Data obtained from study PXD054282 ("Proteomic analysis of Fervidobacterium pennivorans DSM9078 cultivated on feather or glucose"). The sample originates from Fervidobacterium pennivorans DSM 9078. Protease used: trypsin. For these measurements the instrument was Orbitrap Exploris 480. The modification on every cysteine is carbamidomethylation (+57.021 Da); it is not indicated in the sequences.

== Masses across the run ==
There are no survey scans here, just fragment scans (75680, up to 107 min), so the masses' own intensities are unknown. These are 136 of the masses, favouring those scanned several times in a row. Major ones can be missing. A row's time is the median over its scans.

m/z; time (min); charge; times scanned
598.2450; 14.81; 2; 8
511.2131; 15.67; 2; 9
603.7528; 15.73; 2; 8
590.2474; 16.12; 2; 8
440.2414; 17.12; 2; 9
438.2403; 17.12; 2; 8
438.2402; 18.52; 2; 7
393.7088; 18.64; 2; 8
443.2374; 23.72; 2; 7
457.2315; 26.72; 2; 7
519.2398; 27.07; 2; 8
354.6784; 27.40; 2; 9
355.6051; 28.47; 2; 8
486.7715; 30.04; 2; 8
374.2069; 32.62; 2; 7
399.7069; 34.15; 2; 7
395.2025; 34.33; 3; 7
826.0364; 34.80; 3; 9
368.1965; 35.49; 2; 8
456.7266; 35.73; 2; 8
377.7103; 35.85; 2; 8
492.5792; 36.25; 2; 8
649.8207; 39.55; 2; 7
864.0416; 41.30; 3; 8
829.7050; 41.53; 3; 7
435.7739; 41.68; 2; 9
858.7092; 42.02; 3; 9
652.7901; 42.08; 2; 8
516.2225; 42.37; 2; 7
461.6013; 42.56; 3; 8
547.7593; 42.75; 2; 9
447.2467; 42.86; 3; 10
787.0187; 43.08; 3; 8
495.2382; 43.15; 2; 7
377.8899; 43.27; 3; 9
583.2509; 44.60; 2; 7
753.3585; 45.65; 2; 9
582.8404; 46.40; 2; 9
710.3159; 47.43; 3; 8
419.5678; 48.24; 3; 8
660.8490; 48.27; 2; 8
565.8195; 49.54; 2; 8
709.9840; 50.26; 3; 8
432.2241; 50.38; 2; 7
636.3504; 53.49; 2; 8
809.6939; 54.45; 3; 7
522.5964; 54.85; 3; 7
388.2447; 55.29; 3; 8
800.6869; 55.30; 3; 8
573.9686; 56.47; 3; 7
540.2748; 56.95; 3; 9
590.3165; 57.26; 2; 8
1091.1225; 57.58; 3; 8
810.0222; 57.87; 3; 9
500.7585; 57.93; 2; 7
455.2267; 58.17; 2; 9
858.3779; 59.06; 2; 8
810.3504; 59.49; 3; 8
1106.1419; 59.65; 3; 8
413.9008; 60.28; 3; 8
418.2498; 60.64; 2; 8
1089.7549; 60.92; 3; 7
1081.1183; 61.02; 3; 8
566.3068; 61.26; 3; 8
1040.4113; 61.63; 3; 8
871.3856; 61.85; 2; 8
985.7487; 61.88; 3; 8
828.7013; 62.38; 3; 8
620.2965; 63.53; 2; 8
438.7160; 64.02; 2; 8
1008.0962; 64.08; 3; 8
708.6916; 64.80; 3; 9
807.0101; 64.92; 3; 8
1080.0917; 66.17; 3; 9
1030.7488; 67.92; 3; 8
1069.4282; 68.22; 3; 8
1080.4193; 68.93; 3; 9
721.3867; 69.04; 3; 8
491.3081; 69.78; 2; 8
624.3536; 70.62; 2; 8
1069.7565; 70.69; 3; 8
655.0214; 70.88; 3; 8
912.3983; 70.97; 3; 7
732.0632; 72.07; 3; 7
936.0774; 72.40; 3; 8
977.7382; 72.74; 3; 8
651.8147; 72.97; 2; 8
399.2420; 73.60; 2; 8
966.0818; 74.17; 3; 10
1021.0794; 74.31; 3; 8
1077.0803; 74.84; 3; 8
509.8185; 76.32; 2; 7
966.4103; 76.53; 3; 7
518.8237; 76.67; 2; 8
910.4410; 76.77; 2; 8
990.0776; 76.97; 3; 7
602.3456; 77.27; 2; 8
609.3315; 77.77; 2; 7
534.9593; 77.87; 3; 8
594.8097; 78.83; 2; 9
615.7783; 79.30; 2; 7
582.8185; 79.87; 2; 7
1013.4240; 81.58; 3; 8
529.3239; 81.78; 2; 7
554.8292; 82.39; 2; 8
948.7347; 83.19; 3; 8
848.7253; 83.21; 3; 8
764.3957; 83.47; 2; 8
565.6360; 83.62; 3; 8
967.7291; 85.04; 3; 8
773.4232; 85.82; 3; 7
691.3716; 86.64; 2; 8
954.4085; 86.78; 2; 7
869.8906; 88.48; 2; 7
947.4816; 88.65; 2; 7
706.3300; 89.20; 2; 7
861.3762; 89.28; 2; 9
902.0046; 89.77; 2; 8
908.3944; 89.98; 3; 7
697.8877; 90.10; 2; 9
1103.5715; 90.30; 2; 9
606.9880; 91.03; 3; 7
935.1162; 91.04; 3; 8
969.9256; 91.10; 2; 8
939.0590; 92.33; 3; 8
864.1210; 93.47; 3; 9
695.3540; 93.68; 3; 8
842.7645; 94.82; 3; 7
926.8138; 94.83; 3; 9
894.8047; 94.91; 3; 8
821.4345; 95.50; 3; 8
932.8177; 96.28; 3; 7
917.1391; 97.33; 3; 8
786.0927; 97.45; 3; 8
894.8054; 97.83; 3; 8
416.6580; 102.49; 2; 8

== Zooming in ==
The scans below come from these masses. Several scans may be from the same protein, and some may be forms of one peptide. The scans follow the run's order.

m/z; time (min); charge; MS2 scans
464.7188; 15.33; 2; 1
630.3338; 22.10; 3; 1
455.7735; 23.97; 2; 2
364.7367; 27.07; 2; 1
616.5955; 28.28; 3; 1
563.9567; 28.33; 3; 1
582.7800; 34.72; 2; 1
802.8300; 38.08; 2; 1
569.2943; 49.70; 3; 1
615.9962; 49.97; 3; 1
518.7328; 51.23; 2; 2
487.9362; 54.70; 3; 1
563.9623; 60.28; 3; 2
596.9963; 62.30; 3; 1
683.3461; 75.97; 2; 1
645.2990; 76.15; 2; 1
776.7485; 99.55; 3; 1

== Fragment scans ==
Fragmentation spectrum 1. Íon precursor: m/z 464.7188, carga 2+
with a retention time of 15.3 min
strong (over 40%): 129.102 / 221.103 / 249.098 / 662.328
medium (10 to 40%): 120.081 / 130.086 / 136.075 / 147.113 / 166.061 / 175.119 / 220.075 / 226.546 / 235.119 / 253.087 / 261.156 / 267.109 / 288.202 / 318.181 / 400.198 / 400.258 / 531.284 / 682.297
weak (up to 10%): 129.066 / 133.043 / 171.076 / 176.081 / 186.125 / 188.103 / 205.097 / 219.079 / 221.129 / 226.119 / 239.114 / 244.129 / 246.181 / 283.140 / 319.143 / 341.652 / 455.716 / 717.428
Assignment: EHMNELR (confident, 99%)
Annotation:
175.12,y1
288.20,y2
531.28,y4
662.33,y5
400.20,y6^2
267.11,b2
249.10,b2-18
239.11,a2
455.72,parent-18^2

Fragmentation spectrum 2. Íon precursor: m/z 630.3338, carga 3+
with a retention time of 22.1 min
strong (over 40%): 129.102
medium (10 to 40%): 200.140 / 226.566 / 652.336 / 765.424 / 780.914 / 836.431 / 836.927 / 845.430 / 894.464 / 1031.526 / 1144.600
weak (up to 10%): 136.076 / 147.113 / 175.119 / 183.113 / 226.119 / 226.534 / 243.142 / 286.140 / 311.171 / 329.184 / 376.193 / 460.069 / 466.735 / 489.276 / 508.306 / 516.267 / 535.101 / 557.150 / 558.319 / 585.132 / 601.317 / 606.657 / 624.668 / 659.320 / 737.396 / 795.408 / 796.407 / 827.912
Assignment: AKESSNKIHELYINSR (confident, 99%)
Annotation:
175.12,y1
376.19,y3
489.28,y4
652.34,y5
765.42,y6
894.46,y7
1031.53,y8
516.27,y8^2
1144.60,y9
737.40,y12^2
780.91,y13^2
845.43,y14^2
606.66,y15^3
200.14,b2
329.18,b3
836.43,y14-18^2
836.93,y14-17^2
183.11,b2-17
311.17,b3-18
624.67,parent-17^3
243.14,internal NK
136.08,imm Y

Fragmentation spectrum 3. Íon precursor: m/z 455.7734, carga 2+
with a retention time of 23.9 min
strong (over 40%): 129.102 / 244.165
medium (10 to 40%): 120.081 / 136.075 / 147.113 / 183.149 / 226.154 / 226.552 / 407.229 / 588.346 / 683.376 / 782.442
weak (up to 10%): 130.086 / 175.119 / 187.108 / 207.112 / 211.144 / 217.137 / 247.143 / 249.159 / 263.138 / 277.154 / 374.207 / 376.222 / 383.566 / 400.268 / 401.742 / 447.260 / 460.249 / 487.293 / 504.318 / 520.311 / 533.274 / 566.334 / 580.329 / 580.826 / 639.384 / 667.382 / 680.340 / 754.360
Assignment: KVYLYPK (confident, 99%)
Annotation:
147.11,y1
244.17,y2
407.23,y3
520.31,y4
683.38,y5
782.44,y6
504.32,b4
667.38,b5
129.10,y1-18
130.09,y1-17
226.15,y2-18
211.14,b2-17
374.21,b3-17
487.29,b4-17
639.38,a5
447.26,parent-17^2
249.16,internal YL-28
263.14,internal VY
277.15,internal YL
376.22,internal VYL
136.08,imm Y
Apparently also in the isolation window: KFQEFVSTPRK, charge 3, m/z 456.25; its peaks: y3 400.27, b4 533.27, y5 588.35, b5 680.34

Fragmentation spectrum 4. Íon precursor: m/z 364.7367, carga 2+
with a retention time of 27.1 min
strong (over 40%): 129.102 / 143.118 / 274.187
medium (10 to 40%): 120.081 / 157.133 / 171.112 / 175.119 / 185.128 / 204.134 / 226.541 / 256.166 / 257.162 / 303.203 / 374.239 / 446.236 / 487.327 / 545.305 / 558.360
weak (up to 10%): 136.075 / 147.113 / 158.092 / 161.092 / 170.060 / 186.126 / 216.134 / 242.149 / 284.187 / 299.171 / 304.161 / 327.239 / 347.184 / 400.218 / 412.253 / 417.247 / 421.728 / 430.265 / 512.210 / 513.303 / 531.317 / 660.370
Assignment: AVAIAVGK (confident, 99%)
Annotation:
147.11,y1
204.13,y2
303.20,y3
374.24,y4
487.33,y5
558.36,y6
171.11,b2
242.15,b3
129.10,y1-18
143.12,a2
256.17,internal AIA
Apparently also in the isolation window: TSKITIGDVR, charge 3, m/z 363.88; its peaks: y1 175.12, y2 274.19, b4 430.27, y4 446.24, b5 531.32, y6 660.37

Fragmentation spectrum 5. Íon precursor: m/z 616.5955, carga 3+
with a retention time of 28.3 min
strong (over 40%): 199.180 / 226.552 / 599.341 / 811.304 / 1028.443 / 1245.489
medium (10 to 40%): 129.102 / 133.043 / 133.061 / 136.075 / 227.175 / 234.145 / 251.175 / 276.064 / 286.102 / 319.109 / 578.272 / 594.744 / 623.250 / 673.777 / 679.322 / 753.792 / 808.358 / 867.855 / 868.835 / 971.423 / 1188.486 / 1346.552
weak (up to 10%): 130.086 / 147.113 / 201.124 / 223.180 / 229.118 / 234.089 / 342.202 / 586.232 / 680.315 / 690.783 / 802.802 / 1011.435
Assignment: ILDCTGCGYETCRDK (confident, 99%)
Annotation:
147.11,y1
578.27,y4
679.32,y5
808.36,y6
971.42,y7
1028.44,y8
1188.49,y9
594.74,y9^2
1245.49,y10
623.25,y10^2
1346.55,y11
673.78,y11^2
753.79,y12^2
811.30,y13^2
867.86,y14^2
227.18,b2
342.20,b3
129.10,y1-18
130.09,y1-17
1011.44,y8-17
586.23,y9-17^2
802.80,y13-17^2
199.18,a2
201.12,internal LD-28
229.12,internal LD
276.06,internal DC
319.11,internal CTG
133.04,imm C(cam)
136.08,imm Y

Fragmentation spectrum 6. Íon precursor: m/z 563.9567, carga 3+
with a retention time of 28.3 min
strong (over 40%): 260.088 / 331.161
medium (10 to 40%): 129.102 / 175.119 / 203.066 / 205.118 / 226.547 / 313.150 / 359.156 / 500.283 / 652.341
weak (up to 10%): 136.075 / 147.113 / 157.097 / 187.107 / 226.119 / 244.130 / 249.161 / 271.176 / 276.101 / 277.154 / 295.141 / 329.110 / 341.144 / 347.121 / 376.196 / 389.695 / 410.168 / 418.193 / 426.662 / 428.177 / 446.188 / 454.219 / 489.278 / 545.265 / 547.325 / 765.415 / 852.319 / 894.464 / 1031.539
Compared with scan 2, this peptide measures about 199.13 Da lighter. Recurring here: that scan's y1, y3, y4, y5, y6, y7 and y8.
Assignment: ESSNKIHELYINSR (probable, 90%)
Annotation:
175.12,y1
376.20,y3
489.28,y4
652.34,y5
765.42,y6
894.46,y7
1031.54,y8
389.70,b7-18^2
454.22,b8-18^2
136.08,imm Y

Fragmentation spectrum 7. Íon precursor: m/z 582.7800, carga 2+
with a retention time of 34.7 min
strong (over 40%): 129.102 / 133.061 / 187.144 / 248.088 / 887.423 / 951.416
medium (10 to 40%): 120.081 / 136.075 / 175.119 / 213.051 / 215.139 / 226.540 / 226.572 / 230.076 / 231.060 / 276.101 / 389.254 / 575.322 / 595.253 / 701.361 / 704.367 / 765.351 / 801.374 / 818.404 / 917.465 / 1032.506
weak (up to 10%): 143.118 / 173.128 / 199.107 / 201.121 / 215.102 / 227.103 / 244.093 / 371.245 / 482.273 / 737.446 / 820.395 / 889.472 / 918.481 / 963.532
Assignment: KFLGEENVDN (confident, 99%)
Annotation:
133.06,y1
248.09,y2
389.25,b3
575.32,b5
704.37,b6
818.40,b7
917.47,b8
1032.51,b9
230.08,y2-18
231.06,y2-17
371.25,b3-18
801.37,b7-17
889.47,a8
120.08,imm F

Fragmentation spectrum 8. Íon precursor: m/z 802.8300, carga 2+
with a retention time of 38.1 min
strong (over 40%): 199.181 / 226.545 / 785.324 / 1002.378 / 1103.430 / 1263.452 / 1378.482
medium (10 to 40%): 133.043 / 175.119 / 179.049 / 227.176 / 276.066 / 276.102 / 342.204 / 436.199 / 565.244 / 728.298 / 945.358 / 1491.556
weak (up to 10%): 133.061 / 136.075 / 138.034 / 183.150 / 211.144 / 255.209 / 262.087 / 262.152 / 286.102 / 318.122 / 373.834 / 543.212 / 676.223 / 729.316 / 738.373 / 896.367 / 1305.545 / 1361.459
Against scan 5, this peptide measures about 243.12 Da lighter. Shared peaks include that scan's b2 and b3. Moved by the same mass: that scan's y5 to 436.20 (y3 here), y6 to 565.24 (y4 here), y7 to 728.30 (y5 here), y8 to 785.32 (y6 here), y9 to 945.36 (y7 here).
Assignment: ILDCTGCGYETCR (confident, 99%)
Annotation:
175.12,y1
436.20,y3
565.24,y4
728.30,y5
785.32,y6
945.36,y7
1002.38,y8
1103.43,y9
1263.45,y10
1378.48,y11
1491.56,y12
227.18,b2
342.20,b3
318.12,y2-17
543.21,y9-18^2
1361.46,y11-17
199.18,a2
262.09,internal CT
276.07,internal DC
133.04,imm C(cam)
136.08,imm Y

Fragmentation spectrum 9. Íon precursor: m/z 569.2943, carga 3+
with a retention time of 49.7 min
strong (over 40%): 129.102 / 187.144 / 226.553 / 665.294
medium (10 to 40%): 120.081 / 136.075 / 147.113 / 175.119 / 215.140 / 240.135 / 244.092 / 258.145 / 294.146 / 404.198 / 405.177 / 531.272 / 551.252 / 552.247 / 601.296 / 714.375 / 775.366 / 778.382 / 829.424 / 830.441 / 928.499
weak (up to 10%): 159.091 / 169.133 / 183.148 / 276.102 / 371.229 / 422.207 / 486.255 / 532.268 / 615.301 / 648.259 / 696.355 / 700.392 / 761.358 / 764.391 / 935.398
Assignment: TIEKIDEVLNEQM(ox)K (confident, 99%)
Annotation:
147.11,y1
294.15,y2
422.21,y3
551.25,y4
665.29,y5
778.38,y6
215.14,b2
700.39,b6
829.42,b7
928.50,b8
129.10,y1-18
404.20,y3-18
405.18,y3-17
601.30,y5-64
648.26,y5-17
714.38,y6-64
761.36,y6-17
187.14,a2
240.14,internal EK-18
244.09,internal NE
258.15,internal EK
276.10,internal QM(ox)
371.23,internal IEK
486.26,internal EKID

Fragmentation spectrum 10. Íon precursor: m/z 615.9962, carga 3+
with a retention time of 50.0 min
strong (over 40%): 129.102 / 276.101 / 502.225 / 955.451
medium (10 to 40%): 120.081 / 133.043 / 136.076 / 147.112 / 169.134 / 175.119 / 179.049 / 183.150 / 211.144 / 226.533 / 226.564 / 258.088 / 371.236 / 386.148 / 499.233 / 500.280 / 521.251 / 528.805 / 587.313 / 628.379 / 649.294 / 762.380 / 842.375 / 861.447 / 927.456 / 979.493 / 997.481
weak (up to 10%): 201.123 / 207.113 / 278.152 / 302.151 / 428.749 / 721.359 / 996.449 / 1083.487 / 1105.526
Assignment: RTIEKIDEVLNEQMK (confident, 99%)
Annotation:
147.11,y1
278.15,y2
649.29,y5
762.38,y6
861.45,y7
1105.53,y9
371.24,b3
500.28,b4
628.38,b5
428.75,b7^2
129.10,y1-18

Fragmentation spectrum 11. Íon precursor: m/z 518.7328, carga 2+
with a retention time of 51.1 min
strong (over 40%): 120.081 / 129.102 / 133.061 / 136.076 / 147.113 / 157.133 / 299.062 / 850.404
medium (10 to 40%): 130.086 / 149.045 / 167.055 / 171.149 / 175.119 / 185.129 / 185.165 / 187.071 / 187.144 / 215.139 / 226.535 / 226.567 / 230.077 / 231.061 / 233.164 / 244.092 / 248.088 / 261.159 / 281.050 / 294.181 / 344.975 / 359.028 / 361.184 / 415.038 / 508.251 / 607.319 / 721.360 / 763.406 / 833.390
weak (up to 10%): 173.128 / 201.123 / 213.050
Compared with scan 7, the neutral mass is about 128.09 Da lighter. Shared peaks include that scan's y1 and y2. Shifted by that mass: that scan's b3 to 261.16 (b2 here).
Assignment: FLGEENVDN (probable, 90%)
Annotation:
133.06,y1
248.09,y2
261.16,b2
230.08,y2-18
231.06,y2-17
233.16,a2
120.08,imm F
Apparently also in the isolation window: AIENVFGER, charge 2, m/z 517.77; its peaks: y1 175.12, b2 185.13, y3 361.18, y4 508.25, y5 607.32, y6 721.36, y7 850.40

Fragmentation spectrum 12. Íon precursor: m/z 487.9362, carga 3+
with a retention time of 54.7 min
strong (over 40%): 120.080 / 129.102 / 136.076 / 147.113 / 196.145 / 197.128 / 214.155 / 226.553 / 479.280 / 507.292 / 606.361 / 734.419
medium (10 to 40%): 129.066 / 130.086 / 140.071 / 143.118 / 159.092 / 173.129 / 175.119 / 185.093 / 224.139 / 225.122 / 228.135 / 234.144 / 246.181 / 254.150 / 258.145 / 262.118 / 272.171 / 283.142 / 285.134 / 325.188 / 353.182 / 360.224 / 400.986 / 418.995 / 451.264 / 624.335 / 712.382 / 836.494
Assignment: ETPNAIVIFKDSK (probable, 85%)
Annotation:
147.11,y1
234.14,y2
624.34,y5
836.49,y7
129.10,y1-18
130.09,y1-17
120.08,imm F

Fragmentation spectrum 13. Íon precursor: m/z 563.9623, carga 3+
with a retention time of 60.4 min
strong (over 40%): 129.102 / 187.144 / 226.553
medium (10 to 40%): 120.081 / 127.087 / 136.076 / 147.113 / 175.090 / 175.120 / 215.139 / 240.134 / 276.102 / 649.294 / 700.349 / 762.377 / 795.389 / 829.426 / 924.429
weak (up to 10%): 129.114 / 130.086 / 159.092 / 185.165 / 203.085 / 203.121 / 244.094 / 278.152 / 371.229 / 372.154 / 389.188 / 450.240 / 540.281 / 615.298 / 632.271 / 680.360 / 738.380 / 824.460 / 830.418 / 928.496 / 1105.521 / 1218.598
Compared with scan 9, the neutral mass is about 16.00 Da lighter. The peaks in common include that scan's b2, b7, b8 and y1. Shifted by that mass: scan 9's y2 to 278.15, y5 to 649.29, y6 to 762.38.
Assignment: TIEKIDEVLNEQMK (confident, 99%)
Annotation:
147.11,y1
278.15,y2
649.29,y5
762.38,y6
1105.52,y9
1218.60,y10
738.38,y12^2
215.14,b2
829.43,b7
928.50,b8
129.10,y1-18
130.09,y1-17
389.19,y3-17
632.27,y5-17
187.14,a2
371.23,internal IEK

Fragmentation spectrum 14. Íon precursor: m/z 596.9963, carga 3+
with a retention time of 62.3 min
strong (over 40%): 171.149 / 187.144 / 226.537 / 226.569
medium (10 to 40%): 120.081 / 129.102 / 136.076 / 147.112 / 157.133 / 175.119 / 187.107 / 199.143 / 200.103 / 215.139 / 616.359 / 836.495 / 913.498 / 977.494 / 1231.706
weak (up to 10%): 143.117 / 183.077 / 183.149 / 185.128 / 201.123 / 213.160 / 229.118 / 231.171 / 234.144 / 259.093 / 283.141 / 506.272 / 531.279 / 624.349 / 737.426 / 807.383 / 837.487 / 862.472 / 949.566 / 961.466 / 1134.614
Against scan 12, the neutral mass is about 327.18 Da heavier. The peaks in common include scan 12's y1, y2 and y7.
Assignment: VVEETPNAIVIFKDSK (probable, 90%)
Annotation:
147.11,y1
234.14,y2
737.43,y6
836.50,y7
949.57,y8
1231.71,y11
616.36,y11^2
199.14,b2
129.10,y1-18
171.15,a2
283.14,internal PNA
120.08,imm F

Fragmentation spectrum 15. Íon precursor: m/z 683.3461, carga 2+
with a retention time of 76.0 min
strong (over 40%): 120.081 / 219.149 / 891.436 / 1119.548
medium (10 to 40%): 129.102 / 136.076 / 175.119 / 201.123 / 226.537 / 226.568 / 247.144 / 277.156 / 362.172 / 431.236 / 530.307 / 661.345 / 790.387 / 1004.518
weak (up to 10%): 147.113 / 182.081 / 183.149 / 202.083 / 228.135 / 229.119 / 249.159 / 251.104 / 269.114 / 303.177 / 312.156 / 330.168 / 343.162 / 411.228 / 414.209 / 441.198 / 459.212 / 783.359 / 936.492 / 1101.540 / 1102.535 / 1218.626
Assignment: FVDLTEMVQQR (confident, 99%)
Annotation:
175.12,y1
303.18,y2
431.24,y3
530.31,y4
661.35,y5
790.39,y6
891.44,y7
1004.52,y8
1119.55,y9
1218.63,y10
247.14,b2
362.17,b3
414.21,y3-17
1101.54,y9-18
219.15,a2
201.12,internal DL-28
228.14,internal VQ
229.12,internal DL
312.16,internal DLT-18
330.17,internal DLT
459.21,internal DLTE
120.08,imm F
1102.54,y9-18+i

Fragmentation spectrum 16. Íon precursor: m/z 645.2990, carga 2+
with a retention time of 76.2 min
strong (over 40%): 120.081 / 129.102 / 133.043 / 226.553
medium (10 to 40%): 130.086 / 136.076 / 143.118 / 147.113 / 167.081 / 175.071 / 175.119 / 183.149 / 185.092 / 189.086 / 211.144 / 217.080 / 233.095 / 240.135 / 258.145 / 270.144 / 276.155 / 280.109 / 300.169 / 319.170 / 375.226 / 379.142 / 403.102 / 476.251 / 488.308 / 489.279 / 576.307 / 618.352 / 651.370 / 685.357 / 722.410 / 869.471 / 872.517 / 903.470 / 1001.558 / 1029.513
Assignment: EMCFAYLVEK (confident, 99%)
Annotation:
147.11,y1
276.16,y2
375.23,y3
488.31,y4
651.37,y5
722.41,y6
869.47,y7
1029.51,y8
129.10,y1-18
130.09,y1-17
258.15,y2-18
233.10,a2
379.14,internal CFA
120.08,imm F
133.04,imm C(cam)
136.08,imm Y

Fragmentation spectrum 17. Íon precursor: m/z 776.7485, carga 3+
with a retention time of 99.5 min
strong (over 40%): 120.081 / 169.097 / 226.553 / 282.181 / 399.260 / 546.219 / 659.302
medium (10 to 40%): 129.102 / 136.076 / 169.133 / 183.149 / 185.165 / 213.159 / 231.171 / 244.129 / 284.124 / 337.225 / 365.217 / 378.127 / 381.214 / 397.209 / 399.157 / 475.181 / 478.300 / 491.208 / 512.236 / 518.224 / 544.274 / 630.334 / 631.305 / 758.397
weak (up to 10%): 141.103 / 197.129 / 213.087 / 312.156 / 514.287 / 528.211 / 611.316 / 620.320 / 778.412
Assignment: no reliable match

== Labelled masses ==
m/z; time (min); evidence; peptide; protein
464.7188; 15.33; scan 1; EHMNELR; Iron only hydrogenase large subunit (H9UBS8)
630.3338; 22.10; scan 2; AKESSNKIHELYINSR; Iron only hydrogenase large subunit (H9UBS8)
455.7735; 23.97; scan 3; KVYLYPK; Iron only hydrogenase large subunit (H9UBS8)
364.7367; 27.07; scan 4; AVAIAVGK; Iron only hydrogenase large subunit (H9UBS8)
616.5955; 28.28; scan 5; ILDCTGCGYETCRDK; Iron only hydrogenase large subunit (H9UBS8)
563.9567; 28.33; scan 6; ESSNKIHELYINSR; Iron only hydrogenase large subunit (H9UBS8)
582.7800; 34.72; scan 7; KFLGEENVDN; Iron only hydrogenase large subunit (H9UBS8)
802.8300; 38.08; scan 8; ILDCTGCGYETCR; Iron only hydrogenase large subunit (H9UBS8)
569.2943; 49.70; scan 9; TIEKIDEVLNEQM(ox)K; Iron only hydrogenase large subunit (H9UBS8)
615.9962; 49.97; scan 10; RTIEKIDEVLNEQMK; Iron only hydrogenase large subunit (H9UBS8)
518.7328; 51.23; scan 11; FLGEENVDN; Iron only hydrogenase large subunit (H9UBS8)
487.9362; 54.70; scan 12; ETPNAIVIFKDSK; Iron only hydrogenase large subunit (H9UBS8)
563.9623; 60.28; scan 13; TIEKIDEVLNEQMK; Iron only hydrogenase large subunit (H9UBS8)
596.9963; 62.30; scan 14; VVEETPNAIVIFKDSK; Iron only hydrogenase large subunit (H9UBS8)
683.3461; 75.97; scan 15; FVDLTEMVQQR; Iron only hydrogenase large subunit (H9UBS8)
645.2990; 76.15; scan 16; EMCFAYLVEK; Iron only hydrogenase large subunit (H9UBS8)
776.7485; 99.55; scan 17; no label; -

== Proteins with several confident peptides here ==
- Scans 1, 2, 3, 4, 5, 6, 7, 8, 9, 10, 11, 12, 13, 14, 15 and 16: 15 peptides of Iron only hydrogenase large subunit (Ferpe_0857, H9UBS8). These scans cover residues 386-408, 412-421, 429-444, 471-493, 507-524, 526-540 and 565-574 of its 574 residues.